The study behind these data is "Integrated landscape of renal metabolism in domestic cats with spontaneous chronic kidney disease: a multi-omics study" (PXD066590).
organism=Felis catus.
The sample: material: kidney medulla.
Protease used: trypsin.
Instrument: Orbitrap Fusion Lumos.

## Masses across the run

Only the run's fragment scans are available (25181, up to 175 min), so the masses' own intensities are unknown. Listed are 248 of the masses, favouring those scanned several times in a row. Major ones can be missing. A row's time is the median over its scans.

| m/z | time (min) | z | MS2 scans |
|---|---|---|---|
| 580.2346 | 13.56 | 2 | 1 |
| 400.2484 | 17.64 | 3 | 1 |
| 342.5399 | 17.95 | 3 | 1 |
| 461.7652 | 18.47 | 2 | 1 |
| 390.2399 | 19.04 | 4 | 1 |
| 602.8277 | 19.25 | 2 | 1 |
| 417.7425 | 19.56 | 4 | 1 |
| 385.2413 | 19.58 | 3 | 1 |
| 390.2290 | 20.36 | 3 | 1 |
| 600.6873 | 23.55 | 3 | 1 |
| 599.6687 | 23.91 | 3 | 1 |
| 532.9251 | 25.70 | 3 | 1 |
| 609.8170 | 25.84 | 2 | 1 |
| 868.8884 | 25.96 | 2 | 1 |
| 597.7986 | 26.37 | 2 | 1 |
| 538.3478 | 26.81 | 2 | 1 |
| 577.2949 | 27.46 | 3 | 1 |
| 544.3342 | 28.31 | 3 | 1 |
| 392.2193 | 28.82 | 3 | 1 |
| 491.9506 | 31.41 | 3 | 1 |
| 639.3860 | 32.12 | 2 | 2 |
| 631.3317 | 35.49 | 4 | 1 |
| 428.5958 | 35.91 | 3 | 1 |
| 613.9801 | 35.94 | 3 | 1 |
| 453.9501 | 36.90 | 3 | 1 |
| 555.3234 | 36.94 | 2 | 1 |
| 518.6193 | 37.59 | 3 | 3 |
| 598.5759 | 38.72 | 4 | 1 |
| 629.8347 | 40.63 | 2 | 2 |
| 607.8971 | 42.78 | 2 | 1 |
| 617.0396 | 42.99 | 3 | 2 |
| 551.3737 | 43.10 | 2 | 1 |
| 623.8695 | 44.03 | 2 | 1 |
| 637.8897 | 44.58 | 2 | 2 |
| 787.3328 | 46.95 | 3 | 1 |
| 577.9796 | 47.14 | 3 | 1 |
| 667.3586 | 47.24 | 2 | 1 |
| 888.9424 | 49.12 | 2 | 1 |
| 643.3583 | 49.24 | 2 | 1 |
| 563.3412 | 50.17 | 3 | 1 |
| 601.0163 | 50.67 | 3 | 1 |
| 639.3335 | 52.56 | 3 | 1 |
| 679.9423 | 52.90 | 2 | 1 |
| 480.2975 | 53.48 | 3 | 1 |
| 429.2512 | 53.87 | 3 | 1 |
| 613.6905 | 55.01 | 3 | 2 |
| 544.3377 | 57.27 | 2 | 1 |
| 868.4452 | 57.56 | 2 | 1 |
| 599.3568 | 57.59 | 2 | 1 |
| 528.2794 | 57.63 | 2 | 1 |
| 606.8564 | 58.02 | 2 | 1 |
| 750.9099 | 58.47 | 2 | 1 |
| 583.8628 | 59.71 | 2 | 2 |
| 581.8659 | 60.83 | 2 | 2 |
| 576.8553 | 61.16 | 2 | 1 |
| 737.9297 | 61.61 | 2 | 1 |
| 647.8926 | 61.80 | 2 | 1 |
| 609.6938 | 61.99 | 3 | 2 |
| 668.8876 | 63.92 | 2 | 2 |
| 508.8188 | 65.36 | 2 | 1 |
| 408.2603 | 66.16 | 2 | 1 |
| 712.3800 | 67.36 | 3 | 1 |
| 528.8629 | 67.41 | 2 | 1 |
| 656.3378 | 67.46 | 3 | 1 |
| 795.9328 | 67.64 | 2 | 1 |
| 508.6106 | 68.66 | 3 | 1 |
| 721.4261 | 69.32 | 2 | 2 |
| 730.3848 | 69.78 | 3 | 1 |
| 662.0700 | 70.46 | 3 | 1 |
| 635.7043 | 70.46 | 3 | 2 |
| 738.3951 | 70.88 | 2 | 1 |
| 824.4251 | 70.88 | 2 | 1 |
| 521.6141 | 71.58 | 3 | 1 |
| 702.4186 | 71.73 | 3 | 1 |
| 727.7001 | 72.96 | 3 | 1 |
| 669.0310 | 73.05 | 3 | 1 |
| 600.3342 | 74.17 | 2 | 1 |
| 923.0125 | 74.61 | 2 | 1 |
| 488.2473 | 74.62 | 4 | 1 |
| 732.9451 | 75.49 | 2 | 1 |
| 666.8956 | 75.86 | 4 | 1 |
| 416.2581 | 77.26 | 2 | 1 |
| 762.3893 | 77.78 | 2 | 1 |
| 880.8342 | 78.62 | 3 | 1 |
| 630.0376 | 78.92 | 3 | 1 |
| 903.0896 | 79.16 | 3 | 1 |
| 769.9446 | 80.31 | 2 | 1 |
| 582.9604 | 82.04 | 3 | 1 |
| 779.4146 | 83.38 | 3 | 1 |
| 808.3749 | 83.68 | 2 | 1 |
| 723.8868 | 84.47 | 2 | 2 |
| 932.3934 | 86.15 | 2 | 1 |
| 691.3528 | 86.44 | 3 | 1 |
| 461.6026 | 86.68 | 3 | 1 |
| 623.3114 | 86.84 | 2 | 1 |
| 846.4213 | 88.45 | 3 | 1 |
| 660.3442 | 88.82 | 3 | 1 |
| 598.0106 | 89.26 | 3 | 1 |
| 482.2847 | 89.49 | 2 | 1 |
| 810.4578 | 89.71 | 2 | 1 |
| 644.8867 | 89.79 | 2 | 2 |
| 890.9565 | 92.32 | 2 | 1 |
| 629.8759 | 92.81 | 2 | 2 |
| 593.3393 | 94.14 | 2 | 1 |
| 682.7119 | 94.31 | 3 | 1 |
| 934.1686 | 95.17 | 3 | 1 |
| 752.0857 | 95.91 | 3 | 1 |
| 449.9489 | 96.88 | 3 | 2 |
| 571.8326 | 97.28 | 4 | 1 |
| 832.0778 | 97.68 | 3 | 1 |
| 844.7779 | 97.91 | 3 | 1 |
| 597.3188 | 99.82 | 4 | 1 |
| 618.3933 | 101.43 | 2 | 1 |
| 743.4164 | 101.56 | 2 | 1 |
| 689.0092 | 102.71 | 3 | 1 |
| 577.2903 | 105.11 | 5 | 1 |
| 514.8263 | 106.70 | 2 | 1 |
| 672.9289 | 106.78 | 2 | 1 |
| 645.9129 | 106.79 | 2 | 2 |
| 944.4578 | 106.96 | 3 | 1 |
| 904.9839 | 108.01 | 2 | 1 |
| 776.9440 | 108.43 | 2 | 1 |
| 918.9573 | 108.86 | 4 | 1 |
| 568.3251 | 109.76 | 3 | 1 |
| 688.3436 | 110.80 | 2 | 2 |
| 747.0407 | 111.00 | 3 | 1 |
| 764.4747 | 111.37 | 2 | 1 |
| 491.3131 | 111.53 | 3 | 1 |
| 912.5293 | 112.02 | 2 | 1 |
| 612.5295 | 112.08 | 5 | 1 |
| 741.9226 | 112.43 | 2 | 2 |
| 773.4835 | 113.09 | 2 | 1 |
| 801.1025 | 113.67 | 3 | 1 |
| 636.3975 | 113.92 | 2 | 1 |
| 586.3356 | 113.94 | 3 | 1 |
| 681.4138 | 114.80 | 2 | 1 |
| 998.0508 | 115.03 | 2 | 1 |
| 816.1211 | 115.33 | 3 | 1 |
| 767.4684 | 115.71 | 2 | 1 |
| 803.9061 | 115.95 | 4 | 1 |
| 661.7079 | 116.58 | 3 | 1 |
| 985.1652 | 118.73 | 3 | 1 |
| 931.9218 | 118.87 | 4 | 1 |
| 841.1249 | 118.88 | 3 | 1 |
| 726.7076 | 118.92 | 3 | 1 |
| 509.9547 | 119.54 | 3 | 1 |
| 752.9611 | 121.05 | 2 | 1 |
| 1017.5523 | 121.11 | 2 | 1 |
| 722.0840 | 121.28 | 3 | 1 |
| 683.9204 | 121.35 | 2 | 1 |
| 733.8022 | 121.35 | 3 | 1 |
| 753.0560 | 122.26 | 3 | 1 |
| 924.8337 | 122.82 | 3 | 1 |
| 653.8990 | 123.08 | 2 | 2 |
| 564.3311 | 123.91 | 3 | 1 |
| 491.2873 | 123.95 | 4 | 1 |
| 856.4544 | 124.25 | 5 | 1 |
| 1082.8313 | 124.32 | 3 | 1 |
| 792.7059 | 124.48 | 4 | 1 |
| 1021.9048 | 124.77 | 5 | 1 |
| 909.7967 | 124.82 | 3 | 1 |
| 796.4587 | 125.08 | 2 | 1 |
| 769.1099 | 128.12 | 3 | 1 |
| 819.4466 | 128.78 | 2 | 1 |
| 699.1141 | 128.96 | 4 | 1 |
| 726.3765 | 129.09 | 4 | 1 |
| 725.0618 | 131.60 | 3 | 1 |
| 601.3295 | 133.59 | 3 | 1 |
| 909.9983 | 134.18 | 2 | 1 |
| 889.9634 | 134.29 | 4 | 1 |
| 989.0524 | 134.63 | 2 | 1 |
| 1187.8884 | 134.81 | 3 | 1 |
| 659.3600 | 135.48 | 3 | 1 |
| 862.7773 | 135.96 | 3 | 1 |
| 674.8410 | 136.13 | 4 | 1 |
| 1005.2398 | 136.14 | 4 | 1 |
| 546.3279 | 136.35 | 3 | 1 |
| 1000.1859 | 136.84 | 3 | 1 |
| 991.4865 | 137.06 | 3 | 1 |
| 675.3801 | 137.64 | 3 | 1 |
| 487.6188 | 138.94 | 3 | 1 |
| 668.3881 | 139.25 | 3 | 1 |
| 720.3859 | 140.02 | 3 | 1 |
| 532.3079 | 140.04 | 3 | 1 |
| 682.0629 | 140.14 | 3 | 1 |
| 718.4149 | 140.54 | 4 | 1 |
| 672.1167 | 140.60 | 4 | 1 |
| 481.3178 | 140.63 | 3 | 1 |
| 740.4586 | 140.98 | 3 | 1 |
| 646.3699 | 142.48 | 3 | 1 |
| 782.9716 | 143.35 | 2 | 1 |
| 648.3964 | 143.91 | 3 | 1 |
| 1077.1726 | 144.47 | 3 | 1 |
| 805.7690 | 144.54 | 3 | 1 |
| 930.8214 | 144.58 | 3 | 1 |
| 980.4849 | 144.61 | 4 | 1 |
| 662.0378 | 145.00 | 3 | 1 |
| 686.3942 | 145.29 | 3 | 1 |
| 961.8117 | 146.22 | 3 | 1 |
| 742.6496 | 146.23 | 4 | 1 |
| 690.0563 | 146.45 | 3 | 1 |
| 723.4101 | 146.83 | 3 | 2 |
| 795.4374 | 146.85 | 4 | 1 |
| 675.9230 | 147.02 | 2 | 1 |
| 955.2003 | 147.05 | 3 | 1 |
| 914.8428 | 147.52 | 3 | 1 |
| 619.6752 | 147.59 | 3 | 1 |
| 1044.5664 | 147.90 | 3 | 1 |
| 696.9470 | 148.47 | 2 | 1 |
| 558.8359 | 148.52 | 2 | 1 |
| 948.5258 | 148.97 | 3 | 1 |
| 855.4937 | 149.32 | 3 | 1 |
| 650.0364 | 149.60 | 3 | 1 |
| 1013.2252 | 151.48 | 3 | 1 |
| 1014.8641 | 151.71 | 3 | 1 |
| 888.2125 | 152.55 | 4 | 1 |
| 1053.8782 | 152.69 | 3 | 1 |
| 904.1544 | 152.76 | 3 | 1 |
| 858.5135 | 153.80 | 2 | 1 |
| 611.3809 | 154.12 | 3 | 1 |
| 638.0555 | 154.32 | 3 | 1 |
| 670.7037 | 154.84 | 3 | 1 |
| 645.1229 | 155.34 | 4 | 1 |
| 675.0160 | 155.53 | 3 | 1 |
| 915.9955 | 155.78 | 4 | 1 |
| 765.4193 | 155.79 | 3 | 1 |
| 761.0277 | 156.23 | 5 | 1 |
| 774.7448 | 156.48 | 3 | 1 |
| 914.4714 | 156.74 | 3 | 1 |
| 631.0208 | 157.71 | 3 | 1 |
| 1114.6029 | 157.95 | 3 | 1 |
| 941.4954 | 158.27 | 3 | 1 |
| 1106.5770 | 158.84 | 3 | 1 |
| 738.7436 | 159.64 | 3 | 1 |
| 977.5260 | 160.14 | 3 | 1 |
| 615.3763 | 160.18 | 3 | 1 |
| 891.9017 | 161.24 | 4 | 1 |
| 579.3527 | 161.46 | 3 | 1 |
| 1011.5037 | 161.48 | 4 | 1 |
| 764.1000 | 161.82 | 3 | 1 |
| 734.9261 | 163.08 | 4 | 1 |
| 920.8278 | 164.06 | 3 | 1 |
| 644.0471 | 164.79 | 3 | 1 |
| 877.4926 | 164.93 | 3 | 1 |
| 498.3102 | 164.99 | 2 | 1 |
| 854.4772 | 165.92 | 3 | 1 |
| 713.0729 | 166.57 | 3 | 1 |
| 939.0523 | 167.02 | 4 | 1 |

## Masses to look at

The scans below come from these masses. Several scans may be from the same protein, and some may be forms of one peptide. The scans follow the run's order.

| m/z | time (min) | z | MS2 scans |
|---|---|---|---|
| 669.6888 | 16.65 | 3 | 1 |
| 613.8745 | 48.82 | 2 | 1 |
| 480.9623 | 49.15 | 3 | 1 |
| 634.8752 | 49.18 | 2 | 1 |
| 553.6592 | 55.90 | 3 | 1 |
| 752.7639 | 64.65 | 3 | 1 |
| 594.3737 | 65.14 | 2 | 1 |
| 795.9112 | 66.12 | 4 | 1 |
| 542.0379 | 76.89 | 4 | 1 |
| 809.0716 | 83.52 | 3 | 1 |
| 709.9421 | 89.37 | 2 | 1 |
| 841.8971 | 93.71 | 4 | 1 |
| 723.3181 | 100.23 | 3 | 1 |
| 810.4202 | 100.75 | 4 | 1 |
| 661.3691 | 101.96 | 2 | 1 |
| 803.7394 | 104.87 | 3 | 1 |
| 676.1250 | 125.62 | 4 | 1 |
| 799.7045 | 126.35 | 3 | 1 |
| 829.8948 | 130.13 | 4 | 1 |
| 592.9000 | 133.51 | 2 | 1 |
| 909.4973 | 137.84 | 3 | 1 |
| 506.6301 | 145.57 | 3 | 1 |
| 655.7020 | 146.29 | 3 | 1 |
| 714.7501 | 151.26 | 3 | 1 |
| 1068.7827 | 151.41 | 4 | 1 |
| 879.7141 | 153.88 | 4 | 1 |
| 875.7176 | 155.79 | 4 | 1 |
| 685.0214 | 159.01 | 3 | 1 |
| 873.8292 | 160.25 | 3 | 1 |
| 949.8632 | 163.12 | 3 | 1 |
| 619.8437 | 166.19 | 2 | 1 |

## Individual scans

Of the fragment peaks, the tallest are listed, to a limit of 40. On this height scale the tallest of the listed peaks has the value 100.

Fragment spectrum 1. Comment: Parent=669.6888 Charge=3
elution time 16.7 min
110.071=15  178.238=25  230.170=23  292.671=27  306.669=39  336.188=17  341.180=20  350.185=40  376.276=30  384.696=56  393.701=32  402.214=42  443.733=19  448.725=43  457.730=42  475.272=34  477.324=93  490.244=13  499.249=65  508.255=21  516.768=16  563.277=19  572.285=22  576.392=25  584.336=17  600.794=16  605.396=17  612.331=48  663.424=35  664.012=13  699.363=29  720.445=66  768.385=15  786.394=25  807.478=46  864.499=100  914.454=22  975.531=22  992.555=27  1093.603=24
Likeliest peptide: [TMT6plex]-ASSHSSQTQGSGSVTK[TMT6plex]
Confidence: very strong
Other possibilities: none
Fragment ions:
immonium H 110.071
intact tag 230.170
b4++ 306.669
b5-H2O++ 341.180
b5++ 350.185
y1 376.276
b6-H2O++ 384.696
b6++ 393.701
b7-H2O++ 448.725
b7++ 457.730
b3 475.272
y2 477.324
b8-H2O++ 499.249
b8++ 508.255
b9-H2O++ 563.277
b9++ 572.285
y3 576.392
a4 584.336
b10++ 600.794
b4 612.331
y4 663.424
parent-NH3+++ 664.012
b5 699.363
y5 720.445
b6-H2O 768.385
b6 786.394
y6 807.478
y7 864.499
b7 914.454
y8-NH3 975.531
y8 992.555
y9 1093.603

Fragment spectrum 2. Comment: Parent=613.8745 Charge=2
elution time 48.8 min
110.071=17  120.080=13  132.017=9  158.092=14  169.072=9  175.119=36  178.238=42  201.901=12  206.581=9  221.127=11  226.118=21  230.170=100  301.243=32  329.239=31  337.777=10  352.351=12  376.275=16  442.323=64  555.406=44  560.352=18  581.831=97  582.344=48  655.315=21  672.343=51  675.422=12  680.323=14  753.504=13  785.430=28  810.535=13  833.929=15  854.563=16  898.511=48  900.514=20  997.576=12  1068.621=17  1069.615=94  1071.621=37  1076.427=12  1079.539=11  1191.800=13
Likeliest peptide: [TMT6plex]-VLLPTGNQR
Confidence: very strong
Other possibilities: none
Fragment ions:
y1-NH3 158.092
y1 175.119
intact tag 230.170
a1 301.243
b1 329.239
b2 442.323
b3 555.406
y6-NH3 655.315
y6 672.343
b5 753.504
y7 785.430
b6 810.535
y8 898.511

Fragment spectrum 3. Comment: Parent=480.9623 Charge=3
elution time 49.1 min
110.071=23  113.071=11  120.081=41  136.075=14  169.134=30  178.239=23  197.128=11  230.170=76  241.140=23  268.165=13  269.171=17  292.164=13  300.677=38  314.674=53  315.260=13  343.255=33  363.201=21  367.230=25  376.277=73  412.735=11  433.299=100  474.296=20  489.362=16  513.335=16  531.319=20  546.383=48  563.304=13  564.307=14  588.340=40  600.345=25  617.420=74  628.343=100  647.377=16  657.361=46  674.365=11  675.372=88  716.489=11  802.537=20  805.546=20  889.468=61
Likeliest peptide: [TMT6plex]-HNFPVALGK[TMT6plex]
Confidence: very strong
Other possibilities: none
Fragment ions:
immonium H 110.071
immonium F 120.081
internal PV-CO 169.134
internal PV 197.128
intact tag 230.170
b2++ 241.140
internal PVA 268.165
b3++ 314.674
b4++ 363.201
b1 367.230
y1 376.277
b5++ 412.735
y2 433.299
y3 546.383
a3 600.345
y4 617.420
b3 628.343
y5 716.489

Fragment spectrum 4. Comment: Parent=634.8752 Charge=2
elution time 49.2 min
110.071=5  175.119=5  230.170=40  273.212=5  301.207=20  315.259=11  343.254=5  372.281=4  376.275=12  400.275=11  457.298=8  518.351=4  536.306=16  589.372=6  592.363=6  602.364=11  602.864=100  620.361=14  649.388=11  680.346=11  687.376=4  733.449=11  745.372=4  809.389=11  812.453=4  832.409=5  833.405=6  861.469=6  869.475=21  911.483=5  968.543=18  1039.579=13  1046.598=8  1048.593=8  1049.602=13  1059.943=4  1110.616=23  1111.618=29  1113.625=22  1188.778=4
Likeliest peptide: [TMT6plex]-AVGYIC[Carbamidomethyl]K[TMT6plex]
Confidence: very strong
Other possibilities: none
Fragment ions:
intact tag 230.170
a1 273.212
b1 301.207
a2 372.281
y1 376.275
b2 400.275
b3 457.298
y2 536.306
a4 592.363
b4 620.361
y3 649.388
b5 733.449
y4 812.453
y5 869.475
y6 968.543

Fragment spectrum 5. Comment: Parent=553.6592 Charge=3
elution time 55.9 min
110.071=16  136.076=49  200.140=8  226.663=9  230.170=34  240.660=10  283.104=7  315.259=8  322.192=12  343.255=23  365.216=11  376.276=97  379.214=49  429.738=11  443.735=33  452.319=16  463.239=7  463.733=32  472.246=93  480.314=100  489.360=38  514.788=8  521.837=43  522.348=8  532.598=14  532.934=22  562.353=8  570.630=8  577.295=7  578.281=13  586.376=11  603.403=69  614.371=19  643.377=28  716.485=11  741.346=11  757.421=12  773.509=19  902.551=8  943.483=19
Likeliest peptide: [TMT6plex]-LHYNEGLNIK[TMT6plex]
Confidence: very strong
Other possibilities: none
Fragment ions:
immonium H 110.071
immonium Y 136.076
intact tag 230.170
b2++ 240.660
a1 315.259
b3++ 322.192
b1 343.255
y1 376.276
b4++ 379.214
b5++ 443.735
a2 452.319
b6-H2O++ 463.239
b6-NH3++ 463.733
b6++ 472.246
b2 480.314
y2 489.360
b8-NH3++ 577.295
y3-NH3 586.376
y3 603.403
b3 643.377
y4 716.485
b4 757.421
y5 773.509
y6 902.551
b6 943.483

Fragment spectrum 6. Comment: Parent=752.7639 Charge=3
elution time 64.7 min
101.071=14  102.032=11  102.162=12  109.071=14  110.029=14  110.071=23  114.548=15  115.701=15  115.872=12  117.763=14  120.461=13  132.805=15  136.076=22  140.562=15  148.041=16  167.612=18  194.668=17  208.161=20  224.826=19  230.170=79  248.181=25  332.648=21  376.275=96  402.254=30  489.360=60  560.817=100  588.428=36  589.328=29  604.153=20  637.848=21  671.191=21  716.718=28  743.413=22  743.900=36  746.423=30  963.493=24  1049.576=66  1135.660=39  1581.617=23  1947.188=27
Likeliest peptide: [TMT6plex]-TK[TMT6plex]DTTDGPTEYVLK[TMT6plex] with an M+1 precursor
Confidence: very strong
Other possibilities: none
Fragment ions:
immonium Y 136.076
intact tag 230.170
y1 376.275
b3++ 402.254
y2 489.360
b6++ 560.817
y3 588.428
b7++ 589.328
b8++ 637.848
b10-H2O++ 743.900
parent-H2O+++ 746.423
y8 1135.660

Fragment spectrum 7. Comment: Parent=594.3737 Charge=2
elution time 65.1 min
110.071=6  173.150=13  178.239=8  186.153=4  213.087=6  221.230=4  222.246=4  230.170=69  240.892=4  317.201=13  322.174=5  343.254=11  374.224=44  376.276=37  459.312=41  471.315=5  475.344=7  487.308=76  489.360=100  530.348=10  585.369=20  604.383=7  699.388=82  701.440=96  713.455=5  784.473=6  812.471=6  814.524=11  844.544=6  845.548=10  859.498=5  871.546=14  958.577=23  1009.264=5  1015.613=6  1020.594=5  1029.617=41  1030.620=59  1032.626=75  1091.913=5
Likeliest peptide: no reliable match

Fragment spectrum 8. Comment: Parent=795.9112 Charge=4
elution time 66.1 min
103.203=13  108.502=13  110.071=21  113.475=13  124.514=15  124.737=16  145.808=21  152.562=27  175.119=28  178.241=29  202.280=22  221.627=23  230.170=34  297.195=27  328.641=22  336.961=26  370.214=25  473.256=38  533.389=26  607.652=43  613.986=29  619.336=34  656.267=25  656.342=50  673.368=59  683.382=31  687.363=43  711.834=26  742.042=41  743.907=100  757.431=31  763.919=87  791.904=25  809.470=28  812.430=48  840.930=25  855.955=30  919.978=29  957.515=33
Likeliest peptide: [TMT6plex]-QDNK[TMT6plex]ENWLHSQQQEAEQQAALAR
Confidence: strong
Other possibilities: none
Fragment ions:
immonium H 110.071
y1 175.119
intact tag 230.170
b2 473.256
b12+++ 656.342
b7++ 687.363
b14+++ 742.042
b8++ 743.907
y7 757.431
b9++ 812.430
b10++ 855.955
b11++ 919.978
y9 957.515

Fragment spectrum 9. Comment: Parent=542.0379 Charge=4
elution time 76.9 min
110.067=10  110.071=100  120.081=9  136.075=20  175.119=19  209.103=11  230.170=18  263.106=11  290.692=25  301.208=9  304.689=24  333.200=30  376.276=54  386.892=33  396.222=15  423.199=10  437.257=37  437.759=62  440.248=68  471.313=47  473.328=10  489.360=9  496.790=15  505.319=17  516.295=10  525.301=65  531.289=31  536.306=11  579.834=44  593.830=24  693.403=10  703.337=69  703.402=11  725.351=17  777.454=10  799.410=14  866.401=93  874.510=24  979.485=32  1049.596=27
Likeliest peptide: [TMT6plex]-ALGHGVDLGHIYGDNLER
Confidence: very strong
Other possibilities: none
Fragment ions:
immonium H 110.071
immonium Y 136.075
y1 175.119
intact tag 230.170
b1 301.208
b4++ 304.689
b5++ 333.200
b10+++ 396.222
internal DLGH 423.199
b7++ 440.248
b3 471.313
b8++ 496.790
b9-H2O++ 516.295
b9++ 525.301
y4 531.289
b10++ 593.830
y6 703.337
y7 866.401
y8 979.485
b9 1049.596

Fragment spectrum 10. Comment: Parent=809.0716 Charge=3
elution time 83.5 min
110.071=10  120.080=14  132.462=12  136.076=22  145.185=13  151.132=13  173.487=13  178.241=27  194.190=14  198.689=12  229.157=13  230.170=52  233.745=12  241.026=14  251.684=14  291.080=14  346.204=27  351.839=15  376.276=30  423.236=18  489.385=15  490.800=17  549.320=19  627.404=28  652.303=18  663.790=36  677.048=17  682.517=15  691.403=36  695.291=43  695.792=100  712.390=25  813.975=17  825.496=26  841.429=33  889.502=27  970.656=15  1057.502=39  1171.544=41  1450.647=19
Likeliest peptide: [TMT6plex]-VGYYETDNYTTPTPAM[Oxidation]K[TMT6plex]
Confidence: very strong
Other possibilities: none
Fragment ions:
immonium Y 136.076
intact tag 230.170
y4++ 346.204
y1 376.276
b3 549.320
y4-CH4SO 627.404
y4 691.403
b4 712.390
b5 841.429
y6 889.502
b7 1057.502
b8 1171.544

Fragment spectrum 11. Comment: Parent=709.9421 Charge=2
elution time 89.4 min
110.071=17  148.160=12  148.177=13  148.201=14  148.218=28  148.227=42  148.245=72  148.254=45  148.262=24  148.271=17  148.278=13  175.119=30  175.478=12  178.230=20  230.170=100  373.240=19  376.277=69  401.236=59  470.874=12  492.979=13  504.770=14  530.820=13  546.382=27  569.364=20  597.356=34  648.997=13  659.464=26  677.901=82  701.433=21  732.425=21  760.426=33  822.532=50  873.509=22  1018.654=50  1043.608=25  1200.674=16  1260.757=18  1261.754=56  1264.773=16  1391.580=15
Likeliest peptide: [TMT6plex]-GNPVYLGIK[TMT6plex]
Confidence: very strong
Other possibilities: none
Fragment ions:
intact tag 230.170
a2 373.240
y1 376.277
b2 401.236
y3 546.382
a4 569.364
b4 597.356
y4 659.464
parent-NH3++ 701.433
a5 732.425
b5 760.426
y5 822.532
b6 873.509
y7 1018.654
b8 1043.608

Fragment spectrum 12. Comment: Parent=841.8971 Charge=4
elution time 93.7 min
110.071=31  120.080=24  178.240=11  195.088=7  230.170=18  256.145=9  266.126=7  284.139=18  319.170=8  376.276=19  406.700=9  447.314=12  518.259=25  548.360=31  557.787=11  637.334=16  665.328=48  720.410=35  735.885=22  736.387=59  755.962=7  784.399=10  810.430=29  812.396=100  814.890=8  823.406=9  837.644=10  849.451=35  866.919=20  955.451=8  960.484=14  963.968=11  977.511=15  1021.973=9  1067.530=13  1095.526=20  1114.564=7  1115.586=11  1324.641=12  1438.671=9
Likeliest peptide: [TMT6plex]-QC[Carbamidomethyl]FFPWVEN[Deamidated]GHSASSGQTHQEGDTAK[TMT6plex]
Confidence: strong
Other possibilities: none
Fragment ions:
immonium H 110.071
immonium F 120.080
internal GH 195.088
intact tag 230.170
internal PW-CO 256.145
internal HQ 266.126
internal PW 284.139
y1 376.276
y2 447.314
b2 518.259
y3 548.360
y8++ 557.787
a3 637.334
b3 665.328
y5 720.410
a4 784.399
b4 812.396
y14-NH3++ 814.890
y14++ 823.406
parent-NH3++++ 837.644
y6 849.451
y15++ 866.919
y17-NH3++ 955.451
y7-NH3 960.484
y17++ 963.968
y7 977.511
a6 1067.530
b6 1095.526
y8 1114.564
b9 1438.671

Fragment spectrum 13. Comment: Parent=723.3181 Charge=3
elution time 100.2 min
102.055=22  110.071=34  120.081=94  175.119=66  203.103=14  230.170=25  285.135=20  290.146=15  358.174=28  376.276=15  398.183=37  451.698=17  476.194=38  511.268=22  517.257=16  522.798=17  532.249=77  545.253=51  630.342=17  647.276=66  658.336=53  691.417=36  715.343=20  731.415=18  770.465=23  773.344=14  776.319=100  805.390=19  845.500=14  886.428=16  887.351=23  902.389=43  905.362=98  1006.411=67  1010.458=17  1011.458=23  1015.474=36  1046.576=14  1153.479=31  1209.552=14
Likeliest peptide: IPYHFPMEFTEEDNQDR
Confidence: very strong
Other possibilities: none
Fragment ions:
immonium E 102.055
immonium H 110.071
immonium F 120.081
y1 175.119
internal HF 285.135
y2 290.146
internal PYH 398.183
b4 511.268
y4 532.249
internal PYHF 545.253
a5 630.342
y5 647.276
b5 658.336
internal PYHFPM 773.344
y6 776.319
b7 886.428
y7-H2O 887.351
y7 905.362
y8 1006.411
b8 1015.474
y9 1153.479

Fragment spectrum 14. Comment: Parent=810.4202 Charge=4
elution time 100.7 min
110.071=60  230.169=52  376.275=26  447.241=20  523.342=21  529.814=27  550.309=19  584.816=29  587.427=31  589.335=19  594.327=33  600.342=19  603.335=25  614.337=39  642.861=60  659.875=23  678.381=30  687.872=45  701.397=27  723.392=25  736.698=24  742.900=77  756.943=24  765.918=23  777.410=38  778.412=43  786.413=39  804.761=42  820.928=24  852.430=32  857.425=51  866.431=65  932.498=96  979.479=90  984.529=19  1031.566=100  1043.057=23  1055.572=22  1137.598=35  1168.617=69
Likeliest peptide: [TMT6plex]-K[TMT6plex]PETSGPEAESC[Carbamidomethyl]PELHVEALETLTR
Confidence: strong
Other possibilities: none
Fragment ions:
immonium H 110.071
intact tag 230.169
b6++ 529.814
y10++ 584.816
b1 587.427
b8++ 642.861
b9++ 678.381
b16+++ 736.698
b10++ 742.900
b11-H2O++ 777.410
b11++ 786.413
b12-H2O++ 857.425
b12++ 866.431
y8 932.498
b14++ 979.479
y9 1031.566
y10 1168.617

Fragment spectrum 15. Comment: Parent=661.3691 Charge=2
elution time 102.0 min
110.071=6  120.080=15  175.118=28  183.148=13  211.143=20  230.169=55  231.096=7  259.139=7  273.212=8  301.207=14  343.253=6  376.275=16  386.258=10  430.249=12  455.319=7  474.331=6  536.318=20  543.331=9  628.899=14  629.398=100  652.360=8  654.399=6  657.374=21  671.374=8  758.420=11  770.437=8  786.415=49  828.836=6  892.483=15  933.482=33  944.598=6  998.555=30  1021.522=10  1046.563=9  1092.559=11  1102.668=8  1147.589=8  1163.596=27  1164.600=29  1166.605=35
Likeliest peptide: [TMT6plex]-AELNEFLTR
Confidence: very strong
Other possibilities: none
Fragment ions:
immonium F 120.080
y1 175.118
intact tag 230.169
y2-NH3 259.139
a1 273.212
b1 301.207
b2 430.249
y4 536.318
b3 543.331
parent-H2O++ 652.360
b4 657.374
a5 758.420
b5 786.415
y7 892.483
b6 933.482
y8 1021.522
b7 1046.563

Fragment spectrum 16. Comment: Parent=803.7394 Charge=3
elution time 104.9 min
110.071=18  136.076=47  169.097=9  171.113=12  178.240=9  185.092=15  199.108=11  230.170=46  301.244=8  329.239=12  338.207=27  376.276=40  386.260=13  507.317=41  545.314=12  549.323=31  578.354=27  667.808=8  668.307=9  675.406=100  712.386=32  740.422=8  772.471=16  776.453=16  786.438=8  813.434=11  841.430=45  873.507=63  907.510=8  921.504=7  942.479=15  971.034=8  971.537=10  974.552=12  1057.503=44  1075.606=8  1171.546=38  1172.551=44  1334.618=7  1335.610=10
Against scan 10, the neutral mass is about 16.00 Da lighter. Shared peaks include scan 10's b3, b4, b5, b7, b8 and y1. Moved by the same mass, divided by the ion's charge: that scan's y4 to 675.406, y4++ to 338.207, y6 to 873.507.
Likeliest peptide: [TMT6plex]-VGYYETDNYTTPTPAMK[TMT6plex]
Confidence: very strong
Other possibilities: none
Fragment ions:
immonium Y 136.076
internal PA 169.097
internal TP-CO 171.113
internal TP 199.108
intact tag 230.170
a1 301.244
b1 329.239
y4++ 338.207
y1 376.276
b2 386.260
y2 507.317
b3 549.323
y3 578.354
y4 675.406
b4 712.386
y5 776.453
a5 813.434
b5 841.430
y6 873.507
b6 942.479
y7 974.552
b7 1057.503
y8 1075.606
b8 1171.546
b8 13C 1172.551
b9 1334.618
b9 13C 1335.610

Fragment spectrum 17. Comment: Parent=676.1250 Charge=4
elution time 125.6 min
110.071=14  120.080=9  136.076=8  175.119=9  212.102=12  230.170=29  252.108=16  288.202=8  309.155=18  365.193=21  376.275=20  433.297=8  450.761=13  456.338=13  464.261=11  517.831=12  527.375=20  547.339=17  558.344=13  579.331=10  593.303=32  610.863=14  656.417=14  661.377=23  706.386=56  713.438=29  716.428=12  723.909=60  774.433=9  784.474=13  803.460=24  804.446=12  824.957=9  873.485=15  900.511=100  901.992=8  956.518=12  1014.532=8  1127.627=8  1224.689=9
Likeliest peptide: [TMT6plex]-IIAEGAN[Deamidated]GPTTPEADK[TMT6plex]IFLER
Confidence: very strong
Other possibilities: none
Fragment ions:
immonium F 120.080
y1 175.119
intact tag 230.170
b2 456.338
y6++ 517.831
b3 527.375
y8++ 610.863
b4 656.417
b5 713.438
y10++ 723.909
y11++ 774.433
b6 784.474
y12++ 824.957
y13++ 873.485
y14++ 901.992
b8 956.518
y17-H2O++ 1014.532

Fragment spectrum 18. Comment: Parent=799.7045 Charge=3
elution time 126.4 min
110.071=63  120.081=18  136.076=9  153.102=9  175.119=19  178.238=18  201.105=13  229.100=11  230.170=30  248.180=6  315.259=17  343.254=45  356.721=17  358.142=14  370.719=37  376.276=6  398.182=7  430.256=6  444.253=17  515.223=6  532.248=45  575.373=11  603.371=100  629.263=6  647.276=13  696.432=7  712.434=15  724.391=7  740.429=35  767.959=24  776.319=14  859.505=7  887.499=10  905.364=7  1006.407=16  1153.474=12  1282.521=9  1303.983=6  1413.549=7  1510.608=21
Relative to scan 13, this peptide measures about 229.16 Da heavier. The peaks in common include that scan's y1, y4, y5, y6, y7, y8 and y9. Shifted by that mass: scan 13's b4 to 740.429, b5 to 887.499.
Likeliest peptide: [TMT6plex]-IPYHFPMEFTEEDNQDR
Confidence: very strong
Other possibilities: none
Fragment ions:
immonium H 110.071
immonium F 120.081
immonium Y 136.076
y1 175.119
internal PM-CO 201.105
internal PM 229.100
intact tag 230.170
a1 315.259
b1 343.254
internal PME 358.142
b4++ 370.719
internal PYH 398.182
b5++ 444.253
y4-NH3 515.223
y4 532.248
a3 575.373
b3 603.371
y5-H2O 629.263
y5 647.276
a4 712.434
b4 740.429
y6 776.319
a5 859.505
b5 887.499
y7 905.364
y8 1006.407
y9 1153.474
y10 1282.521
y11 1413.549
y12 1510.608

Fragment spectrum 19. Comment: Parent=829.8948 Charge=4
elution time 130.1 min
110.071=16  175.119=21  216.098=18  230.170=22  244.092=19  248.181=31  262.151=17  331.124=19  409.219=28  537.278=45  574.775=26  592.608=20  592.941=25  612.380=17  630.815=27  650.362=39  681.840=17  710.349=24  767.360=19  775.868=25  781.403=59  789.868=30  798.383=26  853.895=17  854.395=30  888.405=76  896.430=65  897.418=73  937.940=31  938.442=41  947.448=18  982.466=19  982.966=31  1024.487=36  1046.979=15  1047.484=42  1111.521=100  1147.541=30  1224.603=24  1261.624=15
Likeliest peptide: [TMT6plex]-NEFHTSMALTGC[Carbamidomethyl]QSVAEISQDMIQFSR
Confidence: very strong
Other possibilities: none
Fragment ions:
immonium H 110.071
y1 175.119
internal QS 216.098
intact tag 230.170
internal QD 244.092
y2 262.151
internal SQD 331.124
y3 409.219
y4 537.278
b9++ 630.815
y5 650.362
y6 781.403
b12++ 789.868
b13++ 853.895
b13++ 13C 854.395
b14-H2O++ 888.405
y7 896.430
b14++ 897.418
b15-H2O++ 937.940
b15-H2O++ 13C 938.442
b16++ 982.466
b16++ 13C 982.966
y8 1024.487
b17++ 1046.979
y9 1111.521
b8 1147.541
y10 1224.603

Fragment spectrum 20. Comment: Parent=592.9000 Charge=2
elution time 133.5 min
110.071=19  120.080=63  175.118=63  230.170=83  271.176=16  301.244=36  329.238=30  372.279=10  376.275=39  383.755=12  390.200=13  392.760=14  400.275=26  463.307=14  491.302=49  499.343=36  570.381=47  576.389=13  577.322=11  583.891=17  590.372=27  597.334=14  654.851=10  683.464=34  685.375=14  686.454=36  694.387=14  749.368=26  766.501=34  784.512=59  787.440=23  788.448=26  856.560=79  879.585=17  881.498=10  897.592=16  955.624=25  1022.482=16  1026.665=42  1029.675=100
Likeliest peptide: [TMT6plex]-VAVALTLLR
Confidence: very strong
Other possibilities: none
Fragment ions:
y1 175.118
intact tag 230.170
y2-NH3 271.176
a1 301.244
b1 329.238
a2 372.279
b2 400.275
b3 499.343
b4 570.381
parent-H2O++ 583.891
b5 683.464
y6 686.454
b6-H2O 766.501
b6 784.512
y8 856.560
b7-H2O 879.585
b7 897.592

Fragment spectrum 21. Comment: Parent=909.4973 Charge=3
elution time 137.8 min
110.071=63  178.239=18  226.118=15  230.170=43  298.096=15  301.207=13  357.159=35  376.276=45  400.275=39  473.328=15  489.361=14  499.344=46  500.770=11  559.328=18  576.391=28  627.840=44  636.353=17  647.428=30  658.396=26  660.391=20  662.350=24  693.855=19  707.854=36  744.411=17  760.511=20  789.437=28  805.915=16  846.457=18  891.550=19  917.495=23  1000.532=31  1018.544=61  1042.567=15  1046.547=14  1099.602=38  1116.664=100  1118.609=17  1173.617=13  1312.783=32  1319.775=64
Likeliest peptide: [TMT6plex]-SLEVMGATVHC[Carbamidomethyl]PVPQMIASLK[TMT6plex]
Confidence: very strong
Other possibilities: none
Fragment ions:
immonium H 110.071
internal PQ 226.118
intact tag 230.170
internal HC[Carbamidomethyl] 298.096
internal C[Carbamidomethyl]PV 357.159
y1 376.276
y2 489.361
b3 559.328
y3 576.391
b10++ 627.840
y4 647.428
b4 658.396
b11++ 707.854
y5 760.511
b5 789.437
b13++ 805.915
b6 846.457
y6 891.550
b7 917.495
b8-H2O 1000.532
b8 1018.544
b9-H2O 1099.602
y8 1116.664
y10 1312.783

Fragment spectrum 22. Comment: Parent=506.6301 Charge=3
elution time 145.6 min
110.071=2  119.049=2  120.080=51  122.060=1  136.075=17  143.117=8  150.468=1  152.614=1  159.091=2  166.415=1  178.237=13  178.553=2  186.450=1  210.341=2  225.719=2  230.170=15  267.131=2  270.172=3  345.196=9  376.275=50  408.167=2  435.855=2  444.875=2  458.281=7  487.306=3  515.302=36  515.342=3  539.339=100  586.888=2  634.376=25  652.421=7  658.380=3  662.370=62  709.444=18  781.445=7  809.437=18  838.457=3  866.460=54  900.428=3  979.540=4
Likeliest peptide: [TMT6plex]-DLGFFGIYK[TMT6plex]
Confidence: very strong
Other possibilities: none
Fragment ions:
immonium F 120.080
immonium Y 136.075
intact tag 230.170
y2++ 270.172
b1 345.196
y1 376.275
b2 458.281
a3 487.306
b3 515.302
y2 539.339
a4 634.376
y3 652.421
b4 662.370
y4 709.444
a5 781.445
b5 809.437
b6 866.460
b7 979.540

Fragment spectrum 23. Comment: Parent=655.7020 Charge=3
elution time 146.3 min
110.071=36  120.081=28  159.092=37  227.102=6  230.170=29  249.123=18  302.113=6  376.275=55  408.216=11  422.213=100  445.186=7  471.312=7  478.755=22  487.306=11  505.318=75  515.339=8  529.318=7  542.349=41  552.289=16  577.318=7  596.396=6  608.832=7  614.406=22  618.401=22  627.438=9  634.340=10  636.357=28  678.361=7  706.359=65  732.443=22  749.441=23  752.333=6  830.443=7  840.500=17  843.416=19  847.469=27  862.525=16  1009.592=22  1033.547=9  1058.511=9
Likeliest peptide: [TMT6plex]-EFAEHIFLLMEK[TMT6plex]
Confidence: very strong
Other possibilities: none
Fragment ions:
immonium H 110.071
immonium F 120.081
intact tag 230.170
y1 376.275
b5++ 422.213
b6++ 478.755
y2-H2O 487.306
y2 505.318
b7++ 552.289
b3 577.318
b8++ 608.832
y3 636.357
a4 678.361
b4 706.359
y4 749.441
b5 843.416
y5 862.525
y6 1009.592

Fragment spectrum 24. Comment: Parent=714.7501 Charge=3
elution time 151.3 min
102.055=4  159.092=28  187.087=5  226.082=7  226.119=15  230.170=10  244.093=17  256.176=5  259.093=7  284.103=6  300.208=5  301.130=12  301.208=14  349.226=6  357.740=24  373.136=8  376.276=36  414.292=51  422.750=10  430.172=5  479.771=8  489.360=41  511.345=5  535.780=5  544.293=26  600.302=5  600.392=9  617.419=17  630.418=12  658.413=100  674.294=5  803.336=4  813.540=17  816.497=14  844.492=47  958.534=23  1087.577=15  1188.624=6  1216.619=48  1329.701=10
Likeliest peptide: [TMT6plex]-ALPFWNEEIVPQIK[TMT6plex]
Confidence: very strong
Other possibilities: none
Fragment ions:
immonium E 102.055
immonium W 159.092
internal NE-H2O 226.082
internal PQ 226.119
intact tag 230.170
internal NE 244.093
internal EE 259.093
internal WN 301.130
b1 301.208
y4-NH3++ 349.226
y4++ 357.740
internal NEE 373.136
y1 376.276
b2 414.292
internal WNE 430.172
y2 489.360
b3 511.345
internal LPFW 544.293
y3-NH3 600.392
y3 617.419
a4 630.418
b4 658.413
internal PFWNE 674.294
internal PFWNEE 803.336
y5 813.540
a5 816.497
b5 844.492
b6 958.534
b7 1087.577
a8 1188.624
b8 1216.619
b9 1329.701

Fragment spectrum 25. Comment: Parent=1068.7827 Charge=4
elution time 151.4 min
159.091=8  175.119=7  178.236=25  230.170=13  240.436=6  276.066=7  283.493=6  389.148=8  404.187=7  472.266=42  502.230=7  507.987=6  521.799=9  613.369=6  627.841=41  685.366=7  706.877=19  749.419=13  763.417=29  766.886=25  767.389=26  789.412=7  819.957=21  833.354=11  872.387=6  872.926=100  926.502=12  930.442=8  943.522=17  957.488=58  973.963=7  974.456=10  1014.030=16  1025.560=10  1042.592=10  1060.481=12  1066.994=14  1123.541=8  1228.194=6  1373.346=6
Likeliest peptide: [TMT6plex]-IMRPTDVPDTGLLC[Carbamidomethyl]DLLWSDPDK[TMT6plex]DVQGWGENDR
Confidence: very strong
Other possibilities: none
Fragment ions:
immonium W 159.091
y1 175.119
intact tag 230.170
internal C[Carbamidomethyl]D 276.066
internal LC[Carbamidomethyl]D 389.148
y3 404.187
b6++ 472.266
internal LLC[Carbamidomethyl]D 502.230
b7++ 521.799
b3-NH3 613.369
b9++ 627.841
b11++ 706.877
b12++ 763.417
y11++ 766.886
y11++ 13C 767.389
b13++ 819.957
y7 833.354
y13++ 872.926
b6-NH3 926.502
y14++ 930.442
b6 943.522
b15++ 957.488
y15++ 973.963
b16++ 1014.030
b7-NH3 1025.560
b7 1042.592
y9 1060.481
y16++ 1066.994
y17++ 1123.541

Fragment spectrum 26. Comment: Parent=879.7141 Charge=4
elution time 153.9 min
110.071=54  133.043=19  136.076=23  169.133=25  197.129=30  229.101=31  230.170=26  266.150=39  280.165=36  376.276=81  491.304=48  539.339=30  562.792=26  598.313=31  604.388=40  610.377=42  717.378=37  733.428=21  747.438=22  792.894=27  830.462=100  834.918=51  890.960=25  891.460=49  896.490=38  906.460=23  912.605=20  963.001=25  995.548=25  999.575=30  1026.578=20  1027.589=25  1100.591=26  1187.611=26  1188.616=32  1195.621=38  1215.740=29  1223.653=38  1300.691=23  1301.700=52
Likeliest peptide: [TMT6plex]-HLEGLSEEAIM[Oxidation]ELNLPTGIPMVYELDK[TMT6plex]
Confidence: strong
Other possibilities: none
Fragment ions:
immonium H 110.071
immonium Y 136.076
internal PM 229.101
intact tag 230.170
y1 376.276
y2 491.304
b8++ 562.792
b9++ 598.313
y3 604.388
y4 733.428
b12++ 792.894
y5 896.490
b14++ 906.460
b15++ 963.001
b7 995.548
b9 1195.621
y8 1223.653

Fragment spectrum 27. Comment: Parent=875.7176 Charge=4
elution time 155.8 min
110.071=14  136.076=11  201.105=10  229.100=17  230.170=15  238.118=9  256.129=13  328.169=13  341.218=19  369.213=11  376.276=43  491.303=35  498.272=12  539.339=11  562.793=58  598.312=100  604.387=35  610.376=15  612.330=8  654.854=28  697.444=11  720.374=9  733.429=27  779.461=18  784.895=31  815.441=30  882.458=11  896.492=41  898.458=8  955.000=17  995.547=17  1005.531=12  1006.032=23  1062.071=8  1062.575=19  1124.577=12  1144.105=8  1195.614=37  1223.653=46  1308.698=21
Against scan 26, the neutral mass is about 15.99 Da lighter. Recurring here: scan 26's b9, b9++, y1, y2, y3, y4, y5 and y8. Moved by the same mass, divided by the ion's charge: scan 26's b12++ to 784.895, b14++ to 898.458, b15++ to 955.000.
Likeliest peptide: [TMT6plex]-HLEGLSEEAIMELNLPTGIPMVYELDK[TMT6plex]
Confidence: very strong
Other possibilities: none
Fragment ions:
immonium H 110.071
immonium Y 136.076
internal PM-CO 201.105
internal PM 229.100
intact tag 230.170
internal PTG-H2O 238.118
internal PTG 256.129
internal PMV 328.169
internal LNL 341.218
internal LPTG 369.213
y1 376.276
y2 491.303
b7++ 498.272
b8++ 562.793
b9++ 598.312
y3 604.387
y8++ 612.330
b10++ 654.854
b11++ 720.374
y4 733.429
b5 779.461
b12++ 784.895
y5 896.492
b14++ 898.458
b15++ 955.000
b8 1124.577
b9 1195.614
y8 1223.653
b10 1308.698

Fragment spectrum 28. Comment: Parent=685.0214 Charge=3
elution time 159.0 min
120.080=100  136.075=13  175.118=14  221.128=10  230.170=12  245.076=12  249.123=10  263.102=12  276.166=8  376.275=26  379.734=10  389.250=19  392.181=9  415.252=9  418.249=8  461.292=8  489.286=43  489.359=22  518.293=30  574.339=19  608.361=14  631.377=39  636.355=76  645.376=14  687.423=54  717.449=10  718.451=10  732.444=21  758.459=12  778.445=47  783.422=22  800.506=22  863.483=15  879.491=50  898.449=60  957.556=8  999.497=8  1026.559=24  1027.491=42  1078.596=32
Likeliest peptide: [TMT6plex]-STAFFDEFTFLELTR
Confidence: very strong
Other possibilities: none
Fragment ions:
immonium F 120.080
y1 175.118
internal FT-CO 221.128
intact tag 230.170
internal DE 245.076
internal FT 249.123
internal FD 263.102
y2 276.166
y3 389.250
b2 418.249
a3 461.292
b3 489.286
y4 518.293
a4 608.361
y5 631.377
b4 636.355
y6 778.445
b5 783.422
y7 879.491
b6 898.449
a7 999.497
y8 1026.559
b7 1027.491

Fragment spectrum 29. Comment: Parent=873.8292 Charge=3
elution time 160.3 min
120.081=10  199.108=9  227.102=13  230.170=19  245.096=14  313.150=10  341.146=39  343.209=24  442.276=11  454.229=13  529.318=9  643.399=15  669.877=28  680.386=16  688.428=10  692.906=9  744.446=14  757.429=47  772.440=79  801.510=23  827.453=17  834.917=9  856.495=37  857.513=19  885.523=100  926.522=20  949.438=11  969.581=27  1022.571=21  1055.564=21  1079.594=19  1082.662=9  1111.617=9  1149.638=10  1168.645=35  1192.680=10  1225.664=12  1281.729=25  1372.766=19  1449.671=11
Likeliest peptide: [TMT6plex]-ALDLDVLLTPM[Oxidation]LGPALNLNAPGR
Confidence: strong
Other possibilities: none
Fragment ions:
intact tag 230.170
b3 529.318
b5 757.429
b6 856.495
b7 969.581
y10 1022.571
y11 1079.594
b8 1082.662
y12 1192.680
y14-CH4SO 1372.766

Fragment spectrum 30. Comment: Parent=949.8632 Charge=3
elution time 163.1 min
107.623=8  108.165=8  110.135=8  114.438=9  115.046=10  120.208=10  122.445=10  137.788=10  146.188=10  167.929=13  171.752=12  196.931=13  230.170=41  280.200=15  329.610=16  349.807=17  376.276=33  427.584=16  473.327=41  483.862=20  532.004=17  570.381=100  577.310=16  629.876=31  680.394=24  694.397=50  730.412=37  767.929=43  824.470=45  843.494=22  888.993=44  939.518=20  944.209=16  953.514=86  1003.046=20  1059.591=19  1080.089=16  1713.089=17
Likeliest peptide: [TMT6plex]-TDVNK[TMT6plex]IEEFLEEVLC[Carbamidomethyl]PPK[TMT6plex]
Confidence: very strong
Other possibilities: none
Fragment ions:
intact tag 230.170
y1 376.276
y2 473.327
y3 570.381
b7++ 629.876
b8++ 694.397
y4 730.412
b9++ 767.929
b10++ 824.470
y5 843.494
b11++ 888.993
b12++ 953.514
b13++ 1003.046
b14++ 1059.591

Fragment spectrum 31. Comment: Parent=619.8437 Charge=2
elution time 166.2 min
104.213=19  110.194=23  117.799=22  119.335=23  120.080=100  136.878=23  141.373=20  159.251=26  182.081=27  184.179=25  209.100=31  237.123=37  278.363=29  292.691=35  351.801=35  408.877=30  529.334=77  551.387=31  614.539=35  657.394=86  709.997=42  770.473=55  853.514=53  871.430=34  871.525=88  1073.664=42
Likeliest peptide: [TMT6plex]-WLQLTMFA
Confidence: very strong
Other possibilities: none
Fragment ions:
immonium F 120.080
y2 237.123
b2 529.334
b3 657.394
b4 770.473
b5-H2O 853.514
b5 871.525

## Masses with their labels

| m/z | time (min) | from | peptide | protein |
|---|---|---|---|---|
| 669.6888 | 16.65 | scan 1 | [TMT6plex]-ASSHSSQTQGSGSVTK[TMT6plex] | LMNA |
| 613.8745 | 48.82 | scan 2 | [TMT6plex]-VLLPTGNQR | SMTN |
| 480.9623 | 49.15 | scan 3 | [TMT6plex]-HNFPVALGK[TMT6plex] | Sushi domain-containing protein (A0ABI7WAM4) |
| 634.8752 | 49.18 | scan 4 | [TMT6plex]-AVGYIC[Carbamidomethyl]K[TMT6plex] | CMAS |
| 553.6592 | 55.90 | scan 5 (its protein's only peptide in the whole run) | [TMT6plex]-LHYNEGLNIK[TMT6plex] | PPP1R2 (rests on one peptide) |
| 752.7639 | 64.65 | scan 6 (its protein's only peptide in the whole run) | [TMT6plex]-TK[TMT6plex]DTTDGPTEYVLK[TMT6plex] with an M+1 precursor | HYKK (rests on one peptide) |
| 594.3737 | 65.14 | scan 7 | unknown | - |
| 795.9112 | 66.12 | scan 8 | [TMT6plex]-QDNK[TMT6plex]ENWLHSQQQEAEQQAALAR | SMTN |
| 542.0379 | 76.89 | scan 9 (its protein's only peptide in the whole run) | [TMT6plex]-ALGHGVDLGHIYGDNLER | PTGS1 (rests on one peptide) |
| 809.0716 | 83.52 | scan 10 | [TMT6plex]-VGYYETDNYTTPTPAM[Oxidation]K[TMT6plex] | FAAH |
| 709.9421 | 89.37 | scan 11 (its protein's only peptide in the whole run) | [TMT6plex]-GNPVYLGIK[TMT6plex] | IL36G (rests on one peptide) |
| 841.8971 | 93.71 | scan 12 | [TMT6plex]-QC[Carbamidomethyl]FFPWVEN[Deamidated]GHSASSGQTHQEGDTAK[TMT6plex] | Sushi domain-containing protein (A0ABI7WAM4) |
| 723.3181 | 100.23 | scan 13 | IPYHFPMEFTEEDNQDR | CLU |
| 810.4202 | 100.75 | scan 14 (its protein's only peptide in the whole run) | [TMT6plex]-K[TMT6plex]PETSGPEAESC[Carbamidomethyl]PELHVEALETLTR | WDR91 (rests on one peptide) |
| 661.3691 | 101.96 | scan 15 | [TMT6plex]-AELNEFLTR | RPS3 |
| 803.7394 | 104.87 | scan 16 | [TMT6plex]-VGYYETDNYTTPTPAMK[TMT6plex] | FAAH |
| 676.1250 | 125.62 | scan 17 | [TMT6plex]-IIAEGAN[Deamidated]GPTTPEADK[TMT6plex]IFLER | GLUD1 |
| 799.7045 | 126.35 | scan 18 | [TMT6plex]-IPYHFPMEFTEEDNQDR | CLU |
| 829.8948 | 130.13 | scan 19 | [TMT6plex]-NEFHTSMALTGC[Carbamidomethyl]QSVAEISQDMIQFSR | HAO2 |
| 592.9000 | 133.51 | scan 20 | [TMT6plex]-VAVALTLLR | CYP4A11 |
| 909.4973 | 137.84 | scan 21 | [TMT6plex]-SLEVMGATVHC[Carbamidomethyl]PVPQMIASLK[TMT6plex] | Multifunctional fusion protein (A0ABI7X6W9) |
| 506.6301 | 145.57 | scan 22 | [TMT6plex]-DLGFFGIYK[TMT6plex] | SLC25A13 |
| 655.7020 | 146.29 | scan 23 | [TMT6plex]-EFAEHIFLLMEK[TMT6plex] | CMAS |
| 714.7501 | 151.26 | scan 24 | [TMT6plex]-ALPFWNEEIVPQIK[TMT6plex] | PGAM1 |
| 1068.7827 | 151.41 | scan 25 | [TMT6plex]-IMRPTDVPDTGLLC[Carbamidomethyl]DLLWSDPDK[TMT6plex]DVQGWGENDR | PPP1CB |
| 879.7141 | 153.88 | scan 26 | [TMT6plex]-HLEGLSEEAIM[Oxidation]ELNLPTGIPMVYELDK[TMT6plex] | PGAM1 |
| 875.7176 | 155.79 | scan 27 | [TMT6plex]-HLEGLSEEAIMELNLPTGIPMVYELDK[TMT6plex] | PGAM1 |
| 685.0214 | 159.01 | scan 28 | [TMT6plex]-STAFFDEFTFLELTR | VNN1 |
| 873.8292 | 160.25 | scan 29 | [TMT6plex]-ALDLDVLLTPM[Oxidation]LGPALNLNAPGR | FAAH |
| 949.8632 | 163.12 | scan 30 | [TMT6plex]-TDVNK[TMT6plex]IEEFLEEVLC[Carbamidomethyl]PPK[TMT6plex] | CLIC4 |
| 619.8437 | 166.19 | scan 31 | [TMT6plex]-WLQLTMFA | IARS1 |

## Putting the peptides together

- Scans 2 and 8: 2 peptides of Calponin-homology (CH) domain-containing protein (SMTN, A0ABI7ZSC8). These scans cover residues 59-81 and 477-485 of its 916 residues.
- Scans 3 and 12: 2 peptides of Sushi domain-containing protein (LOC101085428, A0ABI7WAM4). These scans cover residues 108-116 and 153-178 of its 340 residues.
- Scans 4 and 23: 2 peptides of N-acylneuraminate cytidylyltransferase (CMAS, A0ABI7YXC5). These scans cover residues 400-406 and 416-427 of its 434 residues.
- Scans 10, 16 and 29: 2 peptides of fatty acid amide hydrolase (FAAH, A0ABI8A8D0). These scans cover residues 412-428 and 549-571 of its 664 residues.
- Scans 24, 26 and 27: 2 peptides of Phosphoglycerate mutase (PGAM1, A0ABI7Y6N8). These scans cover residues 241-254 and 274-300 of its 332 residues.